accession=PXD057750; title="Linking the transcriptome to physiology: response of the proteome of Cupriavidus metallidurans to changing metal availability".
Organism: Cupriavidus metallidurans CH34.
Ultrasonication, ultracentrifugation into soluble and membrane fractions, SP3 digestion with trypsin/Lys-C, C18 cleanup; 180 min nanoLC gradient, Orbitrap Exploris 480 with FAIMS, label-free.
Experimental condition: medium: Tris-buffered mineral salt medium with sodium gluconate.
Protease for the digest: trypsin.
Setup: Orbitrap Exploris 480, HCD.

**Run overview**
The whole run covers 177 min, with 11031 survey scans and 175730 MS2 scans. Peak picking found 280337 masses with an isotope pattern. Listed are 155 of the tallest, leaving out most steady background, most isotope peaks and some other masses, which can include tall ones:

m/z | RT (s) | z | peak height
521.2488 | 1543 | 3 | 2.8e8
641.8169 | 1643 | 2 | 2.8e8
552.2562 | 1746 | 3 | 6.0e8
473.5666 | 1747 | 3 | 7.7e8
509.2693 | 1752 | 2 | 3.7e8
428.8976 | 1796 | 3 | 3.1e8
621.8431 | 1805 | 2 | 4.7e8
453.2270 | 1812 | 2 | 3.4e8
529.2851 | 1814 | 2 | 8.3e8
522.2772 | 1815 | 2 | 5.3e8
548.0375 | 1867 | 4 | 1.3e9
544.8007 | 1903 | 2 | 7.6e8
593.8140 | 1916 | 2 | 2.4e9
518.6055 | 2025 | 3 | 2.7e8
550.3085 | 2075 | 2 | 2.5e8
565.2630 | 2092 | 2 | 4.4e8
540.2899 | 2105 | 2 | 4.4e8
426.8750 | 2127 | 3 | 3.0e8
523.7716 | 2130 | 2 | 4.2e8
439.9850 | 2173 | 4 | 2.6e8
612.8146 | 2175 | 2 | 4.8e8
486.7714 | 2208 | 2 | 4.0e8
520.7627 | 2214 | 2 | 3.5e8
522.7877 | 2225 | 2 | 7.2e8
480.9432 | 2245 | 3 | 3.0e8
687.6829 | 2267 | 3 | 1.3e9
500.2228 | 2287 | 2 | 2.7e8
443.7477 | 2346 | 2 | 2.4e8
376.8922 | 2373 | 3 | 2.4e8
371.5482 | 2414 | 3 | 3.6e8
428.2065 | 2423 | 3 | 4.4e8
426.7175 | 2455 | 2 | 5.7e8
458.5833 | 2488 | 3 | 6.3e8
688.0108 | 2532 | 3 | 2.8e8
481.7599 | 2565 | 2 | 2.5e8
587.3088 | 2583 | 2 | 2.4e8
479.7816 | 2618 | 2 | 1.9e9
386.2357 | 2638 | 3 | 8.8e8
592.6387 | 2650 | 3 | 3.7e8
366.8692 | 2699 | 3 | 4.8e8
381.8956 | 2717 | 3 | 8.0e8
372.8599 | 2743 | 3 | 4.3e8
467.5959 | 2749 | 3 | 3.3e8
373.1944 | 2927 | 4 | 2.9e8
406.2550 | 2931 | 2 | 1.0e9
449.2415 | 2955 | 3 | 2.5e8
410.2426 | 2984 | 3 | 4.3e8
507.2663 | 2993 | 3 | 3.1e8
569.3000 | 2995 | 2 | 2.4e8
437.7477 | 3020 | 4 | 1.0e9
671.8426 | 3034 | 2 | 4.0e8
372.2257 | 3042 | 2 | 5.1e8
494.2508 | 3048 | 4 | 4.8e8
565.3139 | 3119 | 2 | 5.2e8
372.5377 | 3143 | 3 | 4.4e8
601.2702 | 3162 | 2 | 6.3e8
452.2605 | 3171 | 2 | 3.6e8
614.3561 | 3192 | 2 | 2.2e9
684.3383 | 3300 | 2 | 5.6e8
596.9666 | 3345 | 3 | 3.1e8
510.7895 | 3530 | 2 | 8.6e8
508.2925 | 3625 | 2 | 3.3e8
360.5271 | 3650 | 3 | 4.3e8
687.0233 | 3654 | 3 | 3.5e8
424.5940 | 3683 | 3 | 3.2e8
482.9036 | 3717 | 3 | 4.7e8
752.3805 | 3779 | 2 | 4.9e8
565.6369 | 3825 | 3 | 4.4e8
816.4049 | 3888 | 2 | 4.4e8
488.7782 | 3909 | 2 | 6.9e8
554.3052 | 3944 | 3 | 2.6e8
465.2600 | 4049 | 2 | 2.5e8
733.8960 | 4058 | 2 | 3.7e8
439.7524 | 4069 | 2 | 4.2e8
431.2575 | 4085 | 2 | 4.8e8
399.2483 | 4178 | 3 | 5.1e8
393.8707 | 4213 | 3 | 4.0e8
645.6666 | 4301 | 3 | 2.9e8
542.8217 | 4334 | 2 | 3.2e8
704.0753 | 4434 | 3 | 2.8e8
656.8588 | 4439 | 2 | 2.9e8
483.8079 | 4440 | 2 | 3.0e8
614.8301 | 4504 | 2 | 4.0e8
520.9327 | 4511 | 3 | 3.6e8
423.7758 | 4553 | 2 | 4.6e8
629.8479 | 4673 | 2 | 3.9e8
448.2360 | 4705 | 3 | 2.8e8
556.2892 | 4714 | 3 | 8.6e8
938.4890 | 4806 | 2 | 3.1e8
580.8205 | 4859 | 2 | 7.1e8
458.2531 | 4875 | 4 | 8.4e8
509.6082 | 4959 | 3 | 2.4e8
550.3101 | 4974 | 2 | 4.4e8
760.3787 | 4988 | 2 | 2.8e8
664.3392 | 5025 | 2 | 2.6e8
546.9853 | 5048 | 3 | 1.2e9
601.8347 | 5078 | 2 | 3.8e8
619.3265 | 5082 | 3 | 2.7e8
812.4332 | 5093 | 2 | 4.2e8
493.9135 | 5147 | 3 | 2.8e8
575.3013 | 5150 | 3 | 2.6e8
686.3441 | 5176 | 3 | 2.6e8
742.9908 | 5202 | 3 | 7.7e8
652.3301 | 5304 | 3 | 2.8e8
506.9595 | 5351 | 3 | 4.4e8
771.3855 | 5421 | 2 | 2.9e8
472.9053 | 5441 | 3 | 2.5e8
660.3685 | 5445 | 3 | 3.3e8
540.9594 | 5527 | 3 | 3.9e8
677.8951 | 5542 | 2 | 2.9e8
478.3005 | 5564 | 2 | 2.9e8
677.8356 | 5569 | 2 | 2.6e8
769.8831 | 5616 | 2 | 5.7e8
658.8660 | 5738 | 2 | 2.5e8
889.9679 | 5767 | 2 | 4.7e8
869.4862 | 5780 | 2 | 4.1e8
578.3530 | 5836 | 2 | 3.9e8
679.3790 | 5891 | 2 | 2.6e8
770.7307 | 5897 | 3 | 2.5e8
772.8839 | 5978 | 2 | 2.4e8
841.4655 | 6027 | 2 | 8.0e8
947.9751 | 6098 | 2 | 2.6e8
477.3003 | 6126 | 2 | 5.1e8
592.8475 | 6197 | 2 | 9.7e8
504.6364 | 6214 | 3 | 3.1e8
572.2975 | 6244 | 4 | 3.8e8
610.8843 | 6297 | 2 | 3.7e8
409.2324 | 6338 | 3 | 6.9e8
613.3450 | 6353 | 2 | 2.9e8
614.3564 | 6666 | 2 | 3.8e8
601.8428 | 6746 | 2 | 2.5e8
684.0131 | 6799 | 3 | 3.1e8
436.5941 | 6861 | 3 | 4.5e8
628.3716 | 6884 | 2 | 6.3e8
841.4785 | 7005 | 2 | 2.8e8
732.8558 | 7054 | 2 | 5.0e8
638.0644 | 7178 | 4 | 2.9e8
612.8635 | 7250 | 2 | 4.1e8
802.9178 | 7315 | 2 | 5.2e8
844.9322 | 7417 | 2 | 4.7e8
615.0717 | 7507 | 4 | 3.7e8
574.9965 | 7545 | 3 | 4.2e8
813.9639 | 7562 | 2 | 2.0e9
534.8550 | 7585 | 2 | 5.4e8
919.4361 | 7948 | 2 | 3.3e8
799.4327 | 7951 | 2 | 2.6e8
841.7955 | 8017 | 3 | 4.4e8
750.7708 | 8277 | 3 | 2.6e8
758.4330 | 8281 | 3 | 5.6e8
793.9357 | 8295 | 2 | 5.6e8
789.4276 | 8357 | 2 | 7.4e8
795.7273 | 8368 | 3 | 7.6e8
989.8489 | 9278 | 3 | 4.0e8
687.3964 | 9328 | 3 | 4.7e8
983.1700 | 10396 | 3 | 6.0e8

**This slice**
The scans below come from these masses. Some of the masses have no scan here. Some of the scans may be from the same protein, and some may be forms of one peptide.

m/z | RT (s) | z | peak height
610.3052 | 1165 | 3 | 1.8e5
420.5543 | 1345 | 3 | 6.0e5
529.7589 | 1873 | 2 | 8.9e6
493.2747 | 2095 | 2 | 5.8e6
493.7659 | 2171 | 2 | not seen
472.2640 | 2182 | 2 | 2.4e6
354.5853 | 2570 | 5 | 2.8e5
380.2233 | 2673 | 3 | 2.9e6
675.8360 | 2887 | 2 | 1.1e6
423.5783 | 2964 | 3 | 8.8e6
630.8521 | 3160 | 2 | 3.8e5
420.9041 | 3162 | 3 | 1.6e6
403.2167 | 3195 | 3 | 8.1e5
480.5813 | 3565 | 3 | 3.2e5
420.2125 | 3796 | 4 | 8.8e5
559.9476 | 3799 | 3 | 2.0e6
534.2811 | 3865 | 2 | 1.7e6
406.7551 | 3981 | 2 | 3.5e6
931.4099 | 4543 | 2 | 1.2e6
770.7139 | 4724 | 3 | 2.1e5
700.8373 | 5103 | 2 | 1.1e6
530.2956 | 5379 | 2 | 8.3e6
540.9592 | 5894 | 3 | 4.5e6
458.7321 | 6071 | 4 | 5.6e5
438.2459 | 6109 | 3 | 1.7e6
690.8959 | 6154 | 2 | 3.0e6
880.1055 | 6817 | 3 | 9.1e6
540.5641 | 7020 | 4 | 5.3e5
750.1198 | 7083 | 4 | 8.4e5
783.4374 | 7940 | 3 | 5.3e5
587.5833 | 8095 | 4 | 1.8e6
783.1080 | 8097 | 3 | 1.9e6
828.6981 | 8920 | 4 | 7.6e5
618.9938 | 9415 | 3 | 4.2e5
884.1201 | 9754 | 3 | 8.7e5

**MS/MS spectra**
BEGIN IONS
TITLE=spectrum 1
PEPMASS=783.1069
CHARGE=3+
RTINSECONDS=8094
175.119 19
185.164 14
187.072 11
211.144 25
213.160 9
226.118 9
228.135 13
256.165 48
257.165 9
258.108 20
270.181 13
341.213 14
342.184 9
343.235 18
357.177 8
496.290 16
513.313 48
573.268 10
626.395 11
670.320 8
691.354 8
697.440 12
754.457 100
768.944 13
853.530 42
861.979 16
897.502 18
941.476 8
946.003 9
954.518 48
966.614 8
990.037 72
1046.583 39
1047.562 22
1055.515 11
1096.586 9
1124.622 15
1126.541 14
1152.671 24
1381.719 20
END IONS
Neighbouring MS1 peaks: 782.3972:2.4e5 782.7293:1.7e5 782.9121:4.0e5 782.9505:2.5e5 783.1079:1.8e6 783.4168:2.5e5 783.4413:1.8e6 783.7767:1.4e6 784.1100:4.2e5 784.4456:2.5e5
Putative peptide: VGVLANAADRIDGELVGALPQLR
Probability correct: 99%
Fragment assignments: {"754.457": "y7", "990.037": "y19++", "513.313": "y4", "256.165": "b3", "954.518": "y18++", "853.530": "y8", "1046.583": "y20++", "211.144": "internal LP", "1152.671": "y11", "258.108": "internal AAD", "1381.719": "b14", "175.119": "y1", "897.502": "y17++", "861.979": "y16++", "496.290": "y4-NH3", "1124.622": "y22++", "185.164": "internal VL-CO", "228.135": "internal VGA", "270.181": "internal GVL", "768.944": "y14++", "697.440": "y6", "626.395": "y5", "187.072": "internal AD", "226.118": "internal PQ", "946.003": "y18-NH3++", "213.160": "internal VL", "257.165": "y4++", "966.614": "y9", "691.354": "b14++"}

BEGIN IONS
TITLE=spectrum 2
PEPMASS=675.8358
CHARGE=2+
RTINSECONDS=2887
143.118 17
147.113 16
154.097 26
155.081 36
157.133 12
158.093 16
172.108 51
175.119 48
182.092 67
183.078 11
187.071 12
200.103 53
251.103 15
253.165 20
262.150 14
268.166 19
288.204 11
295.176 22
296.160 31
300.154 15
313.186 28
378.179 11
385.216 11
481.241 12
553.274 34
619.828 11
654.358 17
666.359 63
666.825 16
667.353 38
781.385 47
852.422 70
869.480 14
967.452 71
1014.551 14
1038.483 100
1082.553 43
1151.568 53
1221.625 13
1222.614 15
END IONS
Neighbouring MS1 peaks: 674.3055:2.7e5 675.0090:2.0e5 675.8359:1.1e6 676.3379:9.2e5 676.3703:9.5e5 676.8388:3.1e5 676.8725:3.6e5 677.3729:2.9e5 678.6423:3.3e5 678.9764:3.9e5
Putative peptide: QAIADADIYQSR
Probability correct: 99%
Fragment assignments: {"1038.483": "y9", "967.452": "y8", "852.422": "y7", "182.092": "b2-H2O", "666.359": "y5", "200.103": "b2", "1151.568": "y10", "172.108": "a2", "175.119": "y1", "781.385": "y6", "553.274": "y4", "296.160": "b3-NH3", "313.186": "b3", "295.176": "b3-H2O", "666.825": "parent-H2O++", "158.093": "y1-NH3", "300.154": "internal IAD", "1222.614": "y11", "262.150": "y2", "187.071": "internal AD", "481.241": "b5-H2O", "183.078": "b2-NH3"}

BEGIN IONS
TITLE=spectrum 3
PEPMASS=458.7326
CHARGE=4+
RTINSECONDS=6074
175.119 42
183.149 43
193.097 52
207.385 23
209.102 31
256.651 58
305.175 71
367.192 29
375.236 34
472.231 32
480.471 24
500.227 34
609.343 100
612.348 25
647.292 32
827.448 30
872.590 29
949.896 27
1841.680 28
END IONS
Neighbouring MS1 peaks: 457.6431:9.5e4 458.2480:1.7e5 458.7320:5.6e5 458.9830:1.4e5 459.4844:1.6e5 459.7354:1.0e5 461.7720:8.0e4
Putative peptide: GYAHAFINMFAPHLSR
Probability correct: 90%
Fragment assignments: {"609.343": "y5", "305.175": "y5++", "256.651": "y4++", "193.097": "a2", "175.119": "y1", "500.227": "b5", "375.236": "y3", "647.292": "b6", "472.231": "a5", "209.102": "internal AH", "827.448": "y7"}

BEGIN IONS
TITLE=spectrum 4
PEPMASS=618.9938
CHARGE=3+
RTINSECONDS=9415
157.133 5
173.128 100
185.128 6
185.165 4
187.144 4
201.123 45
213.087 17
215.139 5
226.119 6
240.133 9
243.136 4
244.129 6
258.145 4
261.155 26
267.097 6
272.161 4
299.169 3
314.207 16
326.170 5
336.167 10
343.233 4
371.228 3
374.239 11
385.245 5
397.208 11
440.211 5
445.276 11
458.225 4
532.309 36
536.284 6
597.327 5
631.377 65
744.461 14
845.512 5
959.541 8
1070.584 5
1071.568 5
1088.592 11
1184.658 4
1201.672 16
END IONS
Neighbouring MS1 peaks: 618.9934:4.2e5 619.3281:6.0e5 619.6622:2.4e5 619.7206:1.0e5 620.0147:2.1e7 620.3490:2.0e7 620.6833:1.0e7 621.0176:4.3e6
Putative peptide: none found

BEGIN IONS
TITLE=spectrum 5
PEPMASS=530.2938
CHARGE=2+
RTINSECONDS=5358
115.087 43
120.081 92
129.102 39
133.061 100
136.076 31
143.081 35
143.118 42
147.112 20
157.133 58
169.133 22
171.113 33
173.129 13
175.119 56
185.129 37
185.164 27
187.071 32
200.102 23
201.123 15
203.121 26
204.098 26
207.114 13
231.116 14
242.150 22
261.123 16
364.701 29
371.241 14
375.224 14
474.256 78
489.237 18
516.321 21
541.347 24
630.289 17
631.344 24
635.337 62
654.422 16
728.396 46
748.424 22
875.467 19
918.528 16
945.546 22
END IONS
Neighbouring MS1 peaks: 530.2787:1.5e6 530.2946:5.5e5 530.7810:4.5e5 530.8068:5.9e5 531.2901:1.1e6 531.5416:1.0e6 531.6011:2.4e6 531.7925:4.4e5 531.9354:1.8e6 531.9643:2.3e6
Putative peptide: AIFPDVIER
Probability correct: 98%
Fragment assignments: {"120.081": "F immonium", "157.133": "a2", "175.119": "y1", "728.396": "y6", "185.129": "b2", "364.701": "y6++", "631.344": "y5", "516.321": "y4", "875.467": "y7"}
Apparently also in the isolation window: AAGLLPYLDK/2 at m/z 530.81, with b2 143.081, y1 147.112, b3 200.102, y3 375.224, y5 635.337, y6 748.424, y8 918.528

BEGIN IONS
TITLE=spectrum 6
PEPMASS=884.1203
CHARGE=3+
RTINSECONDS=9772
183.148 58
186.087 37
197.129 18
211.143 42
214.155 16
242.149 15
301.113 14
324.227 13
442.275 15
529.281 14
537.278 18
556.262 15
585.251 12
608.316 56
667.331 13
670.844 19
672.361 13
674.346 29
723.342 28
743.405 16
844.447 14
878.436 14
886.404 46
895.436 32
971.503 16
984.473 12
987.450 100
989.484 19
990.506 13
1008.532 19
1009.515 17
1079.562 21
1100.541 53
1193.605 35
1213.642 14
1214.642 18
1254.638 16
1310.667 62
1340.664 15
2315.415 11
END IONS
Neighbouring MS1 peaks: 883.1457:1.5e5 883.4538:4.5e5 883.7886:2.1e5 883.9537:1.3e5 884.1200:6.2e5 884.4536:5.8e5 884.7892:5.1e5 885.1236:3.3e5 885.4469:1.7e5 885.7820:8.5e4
Putative peptide: LPEPTLEDIANFPLITYDAGFTGR
Probability correct: 98%
Fragment assignments: {"987.450": "y9", "1310.667": "y12", "183.148": "a2", "608.316": "y6", "1100.541": "y10", "886.404": "y8", "211.143": "b2", "186.087": "internal AN", "1193.605": "b11", "895.436": "b8", "723.342": "y7", "1079.562": "b10", "1008.532": "b9", "537.278": "y5", "1214.642": "y11 isotope", "1340.664": "b12", "556.262": "internal PTLED", "1213.642": "y11", "878.436": "parent-NH3+++", "667.331": "internal PEPTLE", "324.227": "internal PLI", "990.506": "b9-H2O"}

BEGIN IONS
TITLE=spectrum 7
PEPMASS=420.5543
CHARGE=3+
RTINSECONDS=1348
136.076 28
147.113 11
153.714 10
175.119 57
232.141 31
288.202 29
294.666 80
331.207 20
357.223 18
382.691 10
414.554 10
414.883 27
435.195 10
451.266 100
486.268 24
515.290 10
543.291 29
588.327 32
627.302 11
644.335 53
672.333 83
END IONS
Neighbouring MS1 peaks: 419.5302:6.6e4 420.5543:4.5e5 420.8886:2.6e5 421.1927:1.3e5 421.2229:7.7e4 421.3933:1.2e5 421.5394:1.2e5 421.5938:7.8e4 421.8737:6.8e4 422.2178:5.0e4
Putative peptide: RVTEGEHYLR
Probability correct: 99%
Fragment assignments: {"451.266": "y3", "672.333": "b6", "294.666": "y4++", "175.119": "y1", "644.335": "a6", "588.327": "y4", "288.202": "y2", "543.291": "b5", "136.076": "Y immonium", "414.883": "parent-NH3+++", "486.268": "b4", "357.223": "b3", "414.554": "parent-H2O+++", "515.290": "a5"}

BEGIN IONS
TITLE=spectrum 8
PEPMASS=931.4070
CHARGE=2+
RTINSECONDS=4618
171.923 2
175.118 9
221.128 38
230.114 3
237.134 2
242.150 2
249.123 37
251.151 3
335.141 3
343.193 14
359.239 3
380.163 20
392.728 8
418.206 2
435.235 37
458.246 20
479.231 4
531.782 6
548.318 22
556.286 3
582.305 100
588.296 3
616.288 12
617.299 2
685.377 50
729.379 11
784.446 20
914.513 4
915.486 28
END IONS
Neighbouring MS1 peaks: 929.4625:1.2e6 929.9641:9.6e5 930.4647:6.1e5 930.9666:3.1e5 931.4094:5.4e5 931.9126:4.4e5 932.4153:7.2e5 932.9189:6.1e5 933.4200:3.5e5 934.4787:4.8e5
Putative peptide: no confident match

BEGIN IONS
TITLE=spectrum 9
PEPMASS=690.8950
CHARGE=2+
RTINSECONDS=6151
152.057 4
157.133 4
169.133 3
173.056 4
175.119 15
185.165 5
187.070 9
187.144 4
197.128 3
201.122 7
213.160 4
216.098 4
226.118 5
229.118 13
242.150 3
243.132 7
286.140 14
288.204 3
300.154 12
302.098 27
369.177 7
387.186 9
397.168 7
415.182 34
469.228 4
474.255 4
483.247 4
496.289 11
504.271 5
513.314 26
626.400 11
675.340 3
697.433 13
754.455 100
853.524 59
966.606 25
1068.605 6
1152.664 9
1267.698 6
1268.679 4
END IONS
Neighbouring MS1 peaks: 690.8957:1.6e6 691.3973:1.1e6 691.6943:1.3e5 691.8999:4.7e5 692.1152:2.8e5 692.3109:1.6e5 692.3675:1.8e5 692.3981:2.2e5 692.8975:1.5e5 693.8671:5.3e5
Compared with scan 1, the neutral mass is about 966.52 Da lighter. The peaks in common include scan 1's y1, y4, y5, y6, y7, y8, y9 and y11.
Putative peptide: IDGELVGALPQLR
Probability correct: 99%
Fragment assignments: {"754.455": "y7", "853.524": "y8", "415.182": "b4", "302.098": "internal DGE", "513.314": "y4", "966.606": "y9", "175.119": "y1", "286.140": "b3", "697.433": "y6", "229.118": "b2", "300.154": "internal GEL", "626.400": "y5", "496.289": "y4-NH3", "187.070": "internal GE", "387.186": "a4", "1152.664": "y11", "243.132": "internal EL", "397.168": "b4-H2O", "201.122": "a2", "1267.698": "y12", "226.118": "internal PQ", "185.165": "internal LV-CO", "213.160": "internal LV", "173.056": "internal DG", "242.150": "internal QL", "288.204": "y2"}

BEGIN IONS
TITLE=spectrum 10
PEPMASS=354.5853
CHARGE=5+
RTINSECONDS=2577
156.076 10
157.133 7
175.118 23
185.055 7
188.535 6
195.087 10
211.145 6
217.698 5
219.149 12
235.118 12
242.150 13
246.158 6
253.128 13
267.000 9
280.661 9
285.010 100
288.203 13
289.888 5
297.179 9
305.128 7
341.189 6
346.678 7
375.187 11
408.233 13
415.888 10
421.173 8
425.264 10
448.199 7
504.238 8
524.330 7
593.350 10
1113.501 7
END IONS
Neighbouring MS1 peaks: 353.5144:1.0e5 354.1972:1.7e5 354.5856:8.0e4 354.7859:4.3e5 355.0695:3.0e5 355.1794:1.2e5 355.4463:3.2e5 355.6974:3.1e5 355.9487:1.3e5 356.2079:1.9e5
Putative peptide: unidentified

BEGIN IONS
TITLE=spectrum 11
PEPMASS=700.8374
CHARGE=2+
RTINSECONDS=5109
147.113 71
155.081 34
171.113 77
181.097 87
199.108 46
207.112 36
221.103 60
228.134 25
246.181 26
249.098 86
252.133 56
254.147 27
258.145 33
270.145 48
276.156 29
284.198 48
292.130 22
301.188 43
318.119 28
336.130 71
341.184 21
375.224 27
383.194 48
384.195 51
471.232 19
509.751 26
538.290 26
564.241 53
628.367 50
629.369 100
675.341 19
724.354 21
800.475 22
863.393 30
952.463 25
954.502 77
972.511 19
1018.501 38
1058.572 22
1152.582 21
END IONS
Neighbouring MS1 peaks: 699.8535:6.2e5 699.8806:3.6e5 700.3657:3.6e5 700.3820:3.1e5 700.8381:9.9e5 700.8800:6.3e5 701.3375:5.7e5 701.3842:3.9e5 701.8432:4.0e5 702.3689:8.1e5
Putative peptide: [-17.0265]-QHSLDLADYVEK
Probability correct: 99%
Fragment assignments: {"249.098": "b2", "147.113": "y1", "336.130": "b3", "221.103": "a2", "564.241": "b5", "258.145": "y2-H2O", "863.393": "b8", "276.156": "y2", "318.119": "b3-H2O", "375.224": "y3", "538.290": "y4", "952.463": "y8", "724.354": "y6", "1152.582": "y10"}

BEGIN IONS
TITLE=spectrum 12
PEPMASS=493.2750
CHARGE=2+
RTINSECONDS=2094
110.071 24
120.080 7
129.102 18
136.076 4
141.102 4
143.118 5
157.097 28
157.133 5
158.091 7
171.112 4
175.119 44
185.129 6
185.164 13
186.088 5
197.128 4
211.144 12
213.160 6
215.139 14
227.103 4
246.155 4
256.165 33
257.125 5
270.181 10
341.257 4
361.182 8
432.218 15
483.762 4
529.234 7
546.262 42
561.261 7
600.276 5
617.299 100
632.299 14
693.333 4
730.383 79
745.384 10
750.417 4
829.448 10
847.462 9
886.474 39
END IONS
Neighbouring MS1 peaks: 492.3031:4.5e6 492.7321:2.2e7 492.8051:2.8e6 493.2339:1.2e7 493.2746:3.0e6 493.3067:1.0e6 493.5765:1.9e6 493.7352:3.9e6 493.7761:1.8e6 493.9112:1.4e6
Putative peptide: VGVLANAADR
Probability correct: 99%
Fragment assignments: {"617.299": "y6", "730.383": "y7", "175.119": "y1", "546.262": "y5", "886.474": "y9", "256.165": "b3", "157.097": "b2", "129.102": "a2", "432.218": "y4", "185.164": "internal VL-CO", "270.181": "internal GVL", "829.448": "y8", "361.182": "y3", "158.091": "y1-NH3", "529.234": "y5-NH3", "185.129": "internal LA", "213.160": "internal VL", "257.125": "internal ANA", "186.088": "internal AN", "157.133": "internal LA-CO", "600.276": "y6-NH3"}

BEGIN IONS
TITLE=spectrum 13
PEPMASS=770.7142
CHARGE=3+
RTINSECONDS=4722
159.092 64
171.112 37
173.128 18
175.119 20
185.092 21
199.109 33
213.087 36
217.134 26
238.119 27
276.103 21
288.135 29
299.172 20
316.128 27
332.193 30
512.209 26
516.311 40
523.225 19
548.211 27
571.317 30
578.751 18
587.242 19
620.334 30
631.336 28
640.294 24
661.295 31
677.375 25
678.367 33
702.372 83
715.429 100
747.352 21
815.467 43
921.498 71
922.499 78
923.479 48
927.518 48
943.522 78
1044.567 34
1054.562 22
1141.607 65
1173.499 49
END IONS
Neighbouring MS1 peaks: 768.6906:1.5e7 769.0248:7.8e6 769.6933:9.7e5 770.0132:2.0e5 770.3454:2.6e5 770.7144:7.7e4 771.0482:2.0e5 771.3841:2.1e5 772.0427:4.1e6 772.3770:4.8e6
Putative peptide: M[+15.9949]QSGQIPTPDPGSAPDPGVTLTK
Probability correct: 90%
Fragment assignments: {"715.429": "y7", "927.518": "y9", "661.295": "b6", "620.334": "y13++", "548.211": "b5", "276.103": "b2"}

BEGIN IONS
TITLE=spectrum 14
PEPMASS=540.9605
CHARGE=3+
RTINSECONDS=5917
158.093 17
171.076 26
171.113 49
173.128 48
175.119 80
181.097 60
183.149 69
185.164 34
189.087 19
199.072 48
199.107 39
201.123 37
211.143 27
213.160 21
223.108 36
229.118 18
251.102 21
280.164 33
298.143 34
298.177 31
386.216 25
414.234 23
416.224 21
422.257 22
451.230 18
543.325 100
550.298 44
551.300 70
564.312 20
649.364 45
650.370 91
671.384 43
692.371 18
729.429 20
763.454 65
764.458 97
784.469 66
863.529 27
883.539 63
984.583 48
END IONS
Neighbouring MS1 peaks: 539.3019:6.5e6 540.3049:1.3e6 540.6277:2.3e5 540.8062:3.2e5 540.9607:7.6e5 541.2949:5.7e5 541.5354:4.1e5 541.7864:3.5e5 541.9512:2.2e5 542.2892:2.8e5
Putative peptide: no reliable match

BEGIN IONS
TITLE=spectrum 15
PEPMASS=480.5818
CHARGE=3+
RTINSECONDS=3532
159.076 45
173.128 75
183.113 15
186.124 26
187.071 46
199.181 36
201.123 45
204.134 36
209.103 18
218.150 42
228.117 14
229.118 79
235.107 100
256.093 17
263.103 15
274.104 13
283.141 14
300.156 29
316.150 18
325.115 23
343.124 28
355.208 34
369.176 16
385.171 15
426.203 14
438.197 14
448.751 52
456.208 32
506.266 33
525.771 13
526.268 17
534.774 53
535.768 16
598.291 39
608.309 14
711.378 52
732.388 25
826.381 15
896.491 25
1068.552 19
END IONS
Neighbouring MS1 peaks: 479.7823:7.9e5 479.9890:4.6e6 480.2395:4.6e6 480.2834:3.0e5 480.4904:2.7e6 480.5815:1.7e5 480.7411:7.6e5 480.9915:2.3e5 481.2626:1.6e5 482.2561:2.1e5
Putative peptide: SLDAILGHEEQAR with an M+1 precursor
Probability correct: 40%
Fragment assignments: {"173.128": "a2", "201.123": "b2", "316.150": "b3", "369.176": "b4-H2O", "826.381": "y7", "183.113": "b2-H2O"}

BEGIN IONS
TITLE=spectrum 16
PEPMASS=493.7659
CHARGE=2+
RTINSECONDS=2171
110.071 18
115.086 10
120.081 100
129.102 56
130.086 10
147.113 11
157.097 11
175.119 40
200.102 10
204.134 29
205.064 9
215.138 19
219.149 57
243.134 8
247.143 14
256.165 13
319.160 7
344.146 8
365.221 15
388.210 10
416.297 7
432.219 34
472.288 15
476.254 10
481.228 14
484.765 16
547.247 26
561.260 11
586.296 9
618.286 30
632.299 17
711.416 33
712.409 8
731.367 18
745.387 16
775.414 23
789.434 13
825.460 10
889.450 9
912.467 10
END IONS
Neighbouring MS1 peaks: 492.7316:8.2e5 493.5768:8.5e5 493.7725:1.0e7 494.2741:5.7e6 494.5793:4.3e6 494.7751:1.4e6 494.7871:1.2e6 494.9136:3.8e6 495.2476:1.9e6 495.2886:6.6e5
Compared with scan 12, the neutral mass is about 0.98 Da heavier. Recurring here: scan 12's b2, b3, y1 and y4. Moved by the same mass: scan 12's y5 to 547.247, y6 to 618.286, y7 to 731.367.
Putative peptide: VGVLAN[+0.9840]AADR
Probability correct: 99%
Fragment assignments: {"129.102": "a2", "175.119": "y1", "432.219": "y4", "618.286": "y6", "547.247": "y5", "731.367": "y7", "484.765": "parent-H2O++", "256.165": "b3", "157.097": "b2"}

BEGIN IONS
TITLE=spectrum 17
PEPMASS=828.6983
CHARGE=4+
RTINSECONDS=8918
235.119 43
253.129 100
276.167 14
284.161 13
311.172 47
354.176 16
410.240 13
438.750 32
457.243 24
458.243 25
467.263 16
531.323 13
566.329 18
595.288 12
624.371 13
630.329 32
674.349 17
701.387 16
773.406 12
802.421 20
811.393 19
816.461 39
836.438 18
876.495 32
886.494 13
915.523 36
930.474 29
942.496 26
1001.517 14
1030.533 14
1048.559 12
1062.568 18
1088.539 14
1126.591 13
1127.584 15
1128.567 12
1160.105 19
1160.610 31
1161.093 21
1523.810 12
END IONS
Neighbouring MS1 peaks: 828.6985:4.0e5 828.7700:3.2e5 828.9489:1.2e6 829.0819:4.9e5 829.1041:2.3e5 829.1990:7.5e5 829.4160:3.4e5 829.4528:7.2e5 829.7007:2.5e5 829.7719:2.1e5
Putative peptide: KIFAAGLDVFEGEPSVHPDLLTVPNVVLTPH
Probability correct: 90%
Fragment assignments: {"253.129": "y2", "311.172": "internal VPN", "235.119": "y2-H2O", "816.461": "b8", "915.523": "b9", "438.750": "y8++", "876.495": "y8", "1160.610": "b22-NH3++", "1160.105": "b22-H2O++", "566.329": "y5", "354.176": "y3", "467.263": "y4", "410.240": "internal VPNV", "624.371": "internal PNVVLT", "531.323": "b5", "284.161": "internal PSV"}

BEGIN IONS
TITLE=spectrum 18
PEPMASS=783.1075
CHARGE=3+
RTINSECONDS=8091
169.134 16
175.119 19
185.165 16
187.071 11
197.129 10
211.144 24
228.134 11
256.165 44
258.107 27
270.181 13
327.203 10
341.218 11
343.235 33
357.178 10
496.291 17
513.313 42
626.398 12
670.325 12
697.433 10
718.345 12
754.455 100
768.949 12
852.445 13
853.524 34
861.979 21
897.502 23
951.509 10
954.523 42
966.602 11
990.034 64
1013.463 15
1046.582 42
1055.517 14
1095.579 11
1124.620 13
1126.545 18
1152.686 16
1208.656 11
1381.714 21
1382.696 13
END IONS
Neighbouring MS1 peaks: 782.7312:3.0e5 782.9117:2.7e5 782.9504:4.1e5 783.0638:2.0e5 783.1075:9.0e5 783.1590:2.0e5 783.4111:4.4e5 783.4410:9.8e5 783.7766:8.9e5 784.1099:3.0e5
Same precursor as scan 1 and at about the same time. Recurring here: scan 1's y11, y14++, y16++, y17++, y18++, y19++, y20++ and y22++.
Putative peptide: VGVLANAADRIDGELVGALPQLR
Probability correct: 99%
Fragment assignments: {"754.455": "y7", "990.034": "y19++", "256.165": "b3", "1046.582": "y20++", "513.313": "y4", "954.523": "y18++", "853.524": "y8", "258.107": "internal AAD", "211.144": "internal LP", "897.502": "y17++", "1381.714": "b14", "861.979": "y16++", "175.119": "y1", "496.291": "y4-NH3", "1152.686": "y11", "270.181": "internal GVL", "1124.620": "y22++", "852.445": "b18-H2O++", "768.949": "y14++", "626.398": "y5", "966.602": "y9", "187.071": "internal AD", "228.134": "internal VGA", "341.218": "internal GVLA", "697.433": "y6"}

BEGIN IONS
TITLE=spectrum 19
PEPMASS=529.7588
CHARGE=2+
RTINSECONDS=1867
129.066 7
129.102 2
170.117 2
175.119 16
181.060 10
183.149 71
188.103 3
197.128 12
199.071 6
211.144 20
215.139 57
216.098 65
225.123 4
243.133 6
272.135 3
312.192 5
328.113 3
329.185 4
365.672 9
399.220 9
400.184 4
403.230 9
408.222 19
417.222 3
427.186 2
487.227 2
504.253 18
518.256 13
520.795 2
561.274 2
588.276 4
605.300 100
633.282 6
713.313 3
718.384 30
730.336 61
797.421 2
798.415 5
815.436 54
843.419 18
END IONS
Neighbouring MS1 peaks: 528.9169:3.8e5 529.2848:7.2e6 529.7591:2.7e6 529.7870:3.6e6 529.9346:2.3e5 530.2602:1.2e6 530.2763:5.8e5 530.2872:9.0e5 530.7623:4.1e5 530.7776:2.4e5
Putative peptide: SQLPDDVER
Probability correct: 99%
Fragment assignments: {"216.098": "b2", "730.336": "y6", "408.222": "b4-H2O", "843.419": "y7", "175.119": "y1", "518.256": "y4", "365.672": "y6++", "403.230": "y3", "633.282": "y5", "199.071": "b2-NH3", "329.185": "b3", "328.113": "internal PDD", "713.313": "y6-NH3", "188.103": "a2"}
Apparently also in the isolation window: EIPITSQNR/2 at m/z 529.28, with b2 243.133, y3 417.222, y4 504.253, y5 605.300, y6 718.384, y7 815.436

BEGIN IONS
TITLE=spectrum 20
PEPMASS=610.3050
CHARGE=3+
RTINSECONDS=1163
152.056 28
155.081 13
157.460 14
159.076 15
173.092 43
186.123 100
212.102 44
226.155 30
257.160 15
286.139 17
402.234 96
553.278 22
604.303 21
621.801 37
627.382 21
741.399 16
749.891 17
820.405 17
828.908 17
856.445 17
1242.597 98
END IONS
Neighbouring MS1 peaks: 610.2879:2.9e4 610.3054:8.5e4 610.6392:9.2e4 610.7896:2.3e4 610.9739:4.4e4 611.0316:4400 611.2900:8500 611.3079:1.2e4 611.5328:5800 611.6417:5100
Putative peptide: none found

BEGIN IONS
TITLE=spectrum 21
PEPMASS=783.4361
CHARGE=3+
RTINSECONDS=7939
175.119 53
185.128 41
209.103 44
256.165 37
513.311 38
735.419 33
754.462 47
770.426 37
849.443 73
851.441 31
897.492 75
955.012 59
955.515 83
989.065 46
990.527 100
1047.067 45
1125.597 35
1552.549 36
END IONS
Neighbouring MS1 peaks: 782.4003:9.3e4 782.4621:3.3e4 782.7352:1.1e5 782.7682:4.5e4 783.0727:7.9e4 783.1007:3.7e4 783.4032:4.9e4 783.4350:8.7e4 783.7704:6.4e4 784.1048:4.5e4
Against scan 18, the neutral mass is about 0.99 Da heavier. Recurring here: that scan's b3, y1, y4, y7 and y17++. Moved by the same mass, divided by the ion's charge: scan 18's y18++ to 955.012, y19++ to 990.527, y20++ to 1047.067.
Putative peptide: VGVLAN[+0.9840]AADRIDGELVGALPQLR
Probability correct: 90%
Fragment assignments: {"990.527": "y19++", "955.515": "y18++ isotope", "897.492": "y17++", "955.012": "y18++", "175.119": "y1", "754.462": "y7", "1047.067": "y20++", "185.128": "internal LA", "513.311": "y4", "256.165": "b3"}

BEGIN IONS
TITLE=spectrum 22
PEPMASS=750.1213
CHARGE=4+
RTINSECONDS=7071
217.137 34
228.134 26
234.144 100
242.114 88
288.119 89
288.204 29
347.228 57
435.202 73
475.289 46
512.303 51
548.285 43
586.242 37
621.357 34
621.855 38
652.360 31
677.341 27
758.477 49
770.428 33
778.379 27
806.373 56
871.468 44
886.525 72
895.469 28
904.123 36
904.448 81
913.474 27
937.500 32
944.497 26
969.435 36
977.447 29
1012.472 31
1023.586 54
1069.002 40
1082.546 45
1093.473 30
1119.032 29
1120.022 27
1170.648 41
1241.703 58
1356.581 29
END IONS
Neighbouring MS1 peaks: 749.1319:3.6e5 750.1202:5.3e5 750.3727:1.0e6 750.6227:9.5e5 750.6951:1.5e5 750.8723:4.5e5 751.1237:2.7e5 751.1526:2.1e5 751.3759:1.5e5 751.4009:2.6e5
Putative peptide: DATPAEHIEEYSDANIAFHQAIVQLSK
Probability correct: 90%
Fragment assignments: {"234.144": "y2", "288.119": "b3", "435.202": "internal PAEH", "886.525": "y8", "1241.703": "y11", "347.228": "y3", "1023.586": "y9", "512.303": "y9++", "758.477": "y7", "475.289": "y4", "871.468": "y16++", "548.285": "internal PAEHI", "1170.648": "y10", "621.855": "y11++ isotope", "904.123": "y24+++", "621.357": "y11++", "770.428": "y14++", "1093.473": "b10", "228.134": "internal NI", "944.497": "y17-NH3++"}

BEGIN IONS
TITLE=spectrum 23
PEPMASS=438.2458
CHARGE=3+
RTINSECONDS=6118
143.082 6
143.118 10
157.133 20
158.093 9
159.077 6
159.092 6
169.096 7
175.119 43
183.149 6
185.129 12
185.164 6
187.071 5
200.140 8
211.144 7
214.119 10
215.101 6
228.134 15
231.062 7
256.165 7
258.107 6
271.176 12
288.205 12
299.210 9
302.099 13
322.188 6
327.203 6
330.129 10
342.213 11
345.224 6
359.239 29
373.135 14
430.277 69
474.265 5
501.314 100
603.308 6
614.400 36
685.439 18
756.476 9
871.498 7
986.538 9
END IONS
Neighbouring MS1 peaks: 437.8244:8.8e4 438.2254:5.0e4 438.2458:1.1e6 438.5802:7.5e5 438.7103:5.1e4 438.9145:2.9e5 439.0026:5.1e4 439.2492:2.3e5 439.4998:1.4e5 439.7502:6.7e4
Putative peptide: GGIVDDAALAAALR
Probability correct: 99%
Fragment assignments: {"501.314": "y5", "430.277": "y4", "175.119": "y1", "614.400": "y6", "359.239": "y3", "157.133": "internal AL-CO", "685.439": "y7", "228.134": "b3", "373.135": "internal DDAA", "302.099": "internal DDA", "185.129": "internal AL", "271.176": "y2-NH3", "288.205": "y2", "342.213": "y3-NH3", "214.119": "internal AAA", "330.129": "internal VDD", "756.476": "y8", "986.538": "y10", "158.093": "y1-NH3", "299.210": "a4", "200.140": "a3", "231.062": "internal DD", "871.498": "y9", "256.165": "internal AAL", "159.077": "internal DA-CO", "143.082": "internal AA", "258.107": "internal DAA", "327.203": "b4", "215.101": "internal VD", "187.071": "internal DA"}

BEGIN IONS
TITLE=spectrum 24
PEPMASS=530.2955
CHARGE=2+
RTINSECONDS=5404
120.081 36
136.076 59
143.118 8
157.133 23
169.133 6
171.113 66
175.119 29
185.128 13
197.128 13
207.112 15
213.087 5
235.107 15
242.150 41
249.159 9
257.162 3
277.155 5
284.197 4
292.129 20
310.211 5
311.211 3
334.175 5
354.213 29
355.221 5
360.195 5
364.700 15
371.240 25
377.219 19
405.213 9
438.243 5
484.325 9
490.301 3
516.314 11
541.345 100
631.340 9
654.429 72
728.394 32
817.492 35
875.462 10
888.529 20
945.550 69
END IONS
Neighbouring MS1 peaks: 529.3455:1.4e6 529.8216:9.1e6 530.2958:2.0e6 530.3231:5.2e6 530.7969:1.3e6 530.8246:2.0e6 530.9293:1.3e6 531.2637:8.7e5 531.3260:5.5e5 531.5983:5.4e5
Same precursor as scan 5. The peaks in common include that scan's b2, y1, y4, y5, y6, y6++ and y7.
Putative peptide: AIFPDVIER
Probability correct: 99%
Fragment assignments: {"120.081": "F immonium", "728.394": "y6", "175.119": "y1", "157.133": "a2", "364.700": "y6++", "185.128": "b2", "516.314": "y4", "875.462": "y7", "631.340": "y5"}
Apparently also in the isolation window: IGAYLGLPVR/2 at m/z 529.82, with b2 171.113, b3 242.150, y3 371.240, b4 405.213, y4 484.325, y5 541.345, y6 654.429, y7 817.492, y8 888.529, y9 945.550

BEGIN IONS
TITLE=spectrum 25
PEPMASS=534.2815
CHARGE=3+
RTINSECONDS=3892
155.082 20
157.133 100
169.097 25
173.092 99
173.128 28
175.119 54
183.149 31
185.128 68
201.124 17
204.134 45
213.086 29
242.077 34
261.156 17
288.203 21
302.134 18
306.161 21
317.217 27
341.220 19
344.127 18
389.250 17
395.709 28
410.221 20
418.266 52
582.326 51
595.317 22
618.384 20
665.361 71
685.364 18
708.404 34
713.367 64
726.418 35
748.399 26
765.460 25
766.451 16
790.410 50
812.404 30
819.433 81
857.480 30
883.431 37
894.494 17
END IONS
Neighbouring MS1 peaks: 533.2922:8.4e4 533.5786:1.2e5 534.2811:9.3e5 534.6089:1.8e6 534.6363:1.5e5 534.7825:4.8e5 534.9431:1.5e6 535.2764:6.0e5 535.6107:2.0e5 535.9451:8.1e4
Putative peptide: no confident match

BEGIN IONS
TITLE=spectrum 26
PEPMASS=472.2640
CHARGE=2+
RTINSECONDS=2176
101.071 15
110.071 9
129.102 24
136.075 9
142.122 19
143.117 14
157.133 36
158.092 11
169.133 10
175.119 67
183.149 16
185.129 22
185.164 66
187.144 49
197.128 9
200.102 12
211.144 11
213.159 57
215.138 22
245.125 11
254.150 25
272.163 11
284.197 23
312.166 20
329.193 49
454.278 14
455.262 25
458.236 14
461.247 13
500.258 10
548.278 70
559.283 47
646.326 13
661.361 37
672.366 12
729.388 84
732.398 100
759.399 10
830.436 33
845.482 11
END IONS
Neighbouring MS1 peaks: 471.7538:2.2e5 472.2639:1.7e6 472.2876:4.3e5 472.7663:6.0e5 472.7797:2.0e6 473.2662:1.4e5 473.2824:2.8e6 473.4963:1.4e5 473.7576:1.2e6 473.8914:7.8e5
Putative peptide: LTGLTEPGR
Probability correct: 99%
Fragment assignments: {"729.388": "y7", "175.119": "y1", "329.193": "y3", "187.144": "a2", "559.283": "y5", "830.436": "y8", "254.150": "b3-H2O", "215.138": "b2", "312.166": "y3-NH3", "458.236": "y4", "672.366": "y6", "272.163": "b3", "158.092": "y1-NH3", "197.128": "b2-H2O"}
Apparently also in the isolation window: VLAISSGAAR/2 at m/z 472.78, with b2 213.159, b3 284.197, y5 461.247, y6 548.278, y7 661.361, y8 732.398, y9 845.482

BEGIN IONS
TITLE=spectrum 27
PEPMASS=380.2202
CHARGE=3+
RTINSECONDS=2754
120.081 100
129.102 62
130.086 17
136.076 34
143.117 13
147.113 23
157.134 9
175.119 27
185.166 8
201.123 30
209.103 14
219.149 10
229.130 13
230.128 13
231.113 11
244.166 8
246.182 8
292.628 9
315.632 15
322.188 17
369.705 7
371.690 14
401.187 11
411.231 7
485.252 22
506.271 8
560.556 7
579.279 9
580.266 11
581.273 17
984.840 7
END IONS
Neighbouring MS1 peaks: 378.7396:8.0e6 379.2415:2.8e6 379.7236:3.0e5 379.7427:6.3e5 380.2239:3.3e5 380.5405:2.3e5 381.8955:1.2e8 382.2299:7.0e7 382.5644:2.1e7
Putative peptide: not identified

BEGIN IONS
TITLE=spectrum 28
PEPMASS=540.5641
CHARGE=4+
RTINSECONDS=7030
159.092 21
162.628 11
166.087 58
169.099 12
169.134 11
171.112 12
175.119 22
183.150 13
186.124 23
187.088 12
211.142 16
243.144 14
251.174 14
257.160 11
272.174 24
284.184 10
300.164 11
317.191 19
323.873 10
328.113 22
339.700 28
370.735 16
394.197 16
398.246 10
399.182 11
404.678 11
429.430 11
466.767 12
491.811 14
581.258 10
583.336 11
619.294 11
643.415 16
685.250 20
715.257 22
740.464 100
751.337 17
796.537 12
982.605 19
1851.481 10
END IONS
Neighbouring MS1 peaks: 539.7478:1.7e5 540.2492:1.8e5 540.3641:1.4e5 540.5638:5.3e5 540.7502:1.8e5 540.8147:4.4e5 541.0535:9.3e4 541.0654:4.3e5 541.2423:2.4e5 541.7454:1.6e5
Putative peptide: LWLTHDNLALGGKPLELIR
Probability correct: 60%
Fragment assignments: {"740.464": "y6", "272.174": "a2", "175.119": "y1", "159.092": "W immonium", "982.605": "y9", "643.415": "y5", "370.735": "y6++", "243.144": "internal GGK", "491.811": "y9++", "257.160": "y4-NH3++"}

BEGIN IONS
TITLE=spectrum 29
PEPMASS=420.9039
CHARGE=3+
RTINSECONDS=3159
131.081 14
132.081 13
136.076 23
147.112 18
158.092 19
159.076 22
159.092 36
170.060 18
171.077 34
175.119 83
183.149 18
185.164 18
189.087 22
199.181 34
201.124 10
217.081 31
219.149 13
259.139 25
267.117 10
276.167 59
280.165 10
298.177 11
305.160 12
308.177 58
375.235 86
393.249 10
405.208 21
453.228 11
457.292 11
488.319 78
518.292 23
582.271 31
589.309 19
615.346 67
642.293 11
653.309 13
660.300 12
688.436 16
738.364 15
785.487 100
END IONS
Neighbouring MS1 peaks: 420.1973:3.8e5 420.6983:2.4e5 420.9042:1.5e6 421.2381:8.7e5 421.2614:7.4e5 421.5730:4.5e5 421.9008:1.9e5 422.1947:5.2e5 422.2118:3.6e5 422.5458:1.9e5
Putative peptide: TDMKPSILVTR
Probability correct: 99%
Fragment assignments: {"785.487": "y7", "375.235": "y3", "175.119": "y1", "488.319": "y4", "276.167": "y2", "217.081": "b2", "259.139": "y2-NH3", "189.087": "a2", "158.092": "y1-NH3", "688.436": "y6", "660.300": "b6", "642.293": "b6-H2O", "298.177": "internal PSI", "457.292": "y8++", "201.124": "internal SI", "280.165": "internal PSI-H2O", "393.249": "y7++"}

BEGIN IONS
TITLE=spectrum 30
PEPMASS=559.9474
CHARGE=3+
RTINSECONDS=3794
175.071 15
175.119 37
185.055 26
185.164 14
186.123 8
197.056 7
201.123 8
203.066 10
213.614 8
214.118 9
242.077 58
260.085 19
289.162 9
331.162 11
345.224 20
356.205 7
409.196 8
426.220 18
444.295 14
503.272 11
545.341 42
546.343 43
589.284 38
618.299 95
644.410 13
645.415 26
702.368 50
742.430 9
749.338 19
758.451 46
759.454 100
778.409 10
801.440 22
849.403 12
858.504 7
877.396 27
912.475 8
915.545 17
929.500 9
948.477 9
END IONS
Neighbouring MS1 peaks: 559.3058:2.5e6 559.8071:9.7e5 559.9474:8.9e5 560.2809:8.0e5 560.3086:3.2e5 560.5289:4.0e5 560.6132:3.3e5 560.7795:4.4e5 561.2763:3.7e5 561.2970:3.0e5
Putative peptide: RAAGFDMQVLYHNR
Probability correct: 99%
Fragment assignments: {"618.299": "b6", "702.368": "y5", "589.284": "y4", "175.119": "y1", "877.396": "b8", "801.440": "y6", "749.338": "b7", "426.220": "y3", "849.403": "a8", "503.272": "b5", "289.162": "y2", "929.500": "y7", "912.475": "y7-NH3", "213.614": "y3++", "409.196": "y3-NH3", "356.205": "b4"}
Apparently also in the isolation window: DSGVNVTVGLR/2 at m/z 558.80, with b2 203.066, y3 345.224, y4 444.295, y5 545.341, y6 644.410, y7 758.451

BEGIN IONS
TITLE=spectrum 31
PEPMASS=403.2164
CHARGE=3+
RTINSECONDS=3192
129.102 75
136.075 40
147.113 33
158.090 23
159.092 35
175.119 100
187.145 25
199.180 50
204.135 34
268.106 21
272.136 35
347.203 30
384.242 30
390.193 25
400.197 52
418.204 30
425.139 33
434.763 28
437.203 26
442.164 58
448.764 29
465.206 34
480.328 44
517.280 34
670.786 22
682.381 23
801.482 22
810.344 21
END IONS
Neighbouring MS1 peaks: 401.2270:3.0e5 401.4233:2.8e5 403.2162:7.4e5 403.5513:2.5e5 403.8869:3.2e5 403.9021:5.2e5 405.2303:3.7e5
Putative peptide: no confident match

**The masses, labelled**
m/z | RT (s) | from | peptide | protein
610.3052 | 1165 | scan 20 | unlabelled | -
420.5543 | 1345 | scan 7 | RVTEGEHYLR | tiaE
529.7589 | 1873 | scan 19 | SQLPDDVER | tiaE
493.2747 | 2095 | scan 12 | VGVLANAADR | tiaE
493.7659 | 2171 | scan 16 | VGVLAN[+0.9840]AADR | tiaE
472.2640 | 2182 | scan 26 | LTGLTEPGR | cysB
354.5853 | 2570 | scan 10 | unlabelled | -
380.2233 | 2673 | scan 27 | unlabelled | -
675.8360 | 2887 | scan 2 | QAIADADIYQSR | Transcriptional regulator, HTH GntR (Q1LF54)
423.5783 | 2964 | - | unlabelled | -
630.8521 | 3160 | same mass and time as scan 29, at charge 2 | TDMKPSILVTR | tiaE
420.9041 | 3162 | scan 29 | TDMKPSILVTR | tiaE
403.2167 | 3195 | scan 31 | unlabelled | -
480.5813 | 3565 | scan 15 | SLDAILGHEEQAR with an M+1 precursor (only a guess) | Uncharacterized protein (Q1LP21), if the peptide is right
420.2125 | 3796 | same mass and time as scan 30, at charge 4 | RAAGFDMQVLYHNR | tiaE
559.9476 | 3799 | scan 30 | RAAGFDMQVLYHNR | tiaE
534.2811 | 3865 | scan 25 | unlabelled | -
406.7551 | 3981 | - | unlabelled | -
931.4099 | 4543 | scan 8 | unlabelled | -
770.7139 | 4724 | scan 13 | M[+15.9949]QSGQIPTPDPGSAPDPGVTLTK | Uncharacterized protein (Q1LP21)
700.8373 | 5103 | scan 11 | [-17.0265]-QHSLDLADYVEK | Transcriptional regulator, HTH GntR (Q1LF54)
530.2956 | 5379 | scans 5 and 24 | AIFPDVIER | tiaE
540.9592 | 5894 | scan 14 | unlabelled | -
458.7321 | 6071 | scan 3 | GYAHAFINMFAPHLSR | cysB
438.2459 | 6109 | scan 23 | GGIVDDAALAAALR | tiaE
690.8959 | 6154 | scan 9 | IDGELVGALPQLR | tiaE
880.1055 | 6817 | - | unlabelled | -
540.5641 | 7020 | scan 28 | LWLTHDNLALGGKPLELIR (uncertain) | Uncharacterized protein (Q1LP21), if the peptide is right
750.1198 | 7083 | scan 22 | DATPAEHIEEYSDANIAFHQAIVQLSK | Transcriptional regulator, HTH GntR (Q1LF54)
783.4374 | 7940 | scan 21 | VGVLAN[+0.9840]AADRIDGELVGALPQLR | tiaE
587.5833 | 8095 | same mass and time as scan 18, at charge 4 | VGVLANAADRIDGELVGALPQLR | tiaE
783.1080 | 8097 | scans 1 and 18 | VGVLANAADRIDGELVGALPQLR | tiaE
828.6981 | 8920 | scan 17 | KIFAAGLDVFEGEPSVHPDLLTVPNVVLTPH | tiaE
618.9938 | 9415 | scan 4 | unlabelled | -
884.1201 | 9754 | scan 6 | LPEPTLEDIANFPLITYDAGFTGR | cysB

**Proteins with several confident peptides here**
- Scans 1, 5, 7, 9, 12, 16, 17, 18, 19, 21, 23, 24, 29 and 30: 10 peptides of 2-keto-D-gluconate reductase (Glyoxalate reductase) (2-ketoaldonate reductase) (tiaE, Q1LKK3). These scans cover residues 2-21, 50-72, 121-130, 167-189, 242-255 and 258-288 of its 334 residues.
- Scans 2, 11 and 22: 3 peptides of Transcriptional regulator, HTH GntR (Rmet_4357, Q1LF54). These scans cover residues 38-49, 140-166 and 223-234 of its 240 residues.
- Scans 3, 6 and 26: 3 peptides of DNA-binding transcriptional activator of cysteine biosynthesis (cysB, Q1LNL4). These scans cover residues 56-64, 181-204 and 282-297 of its 316 residues.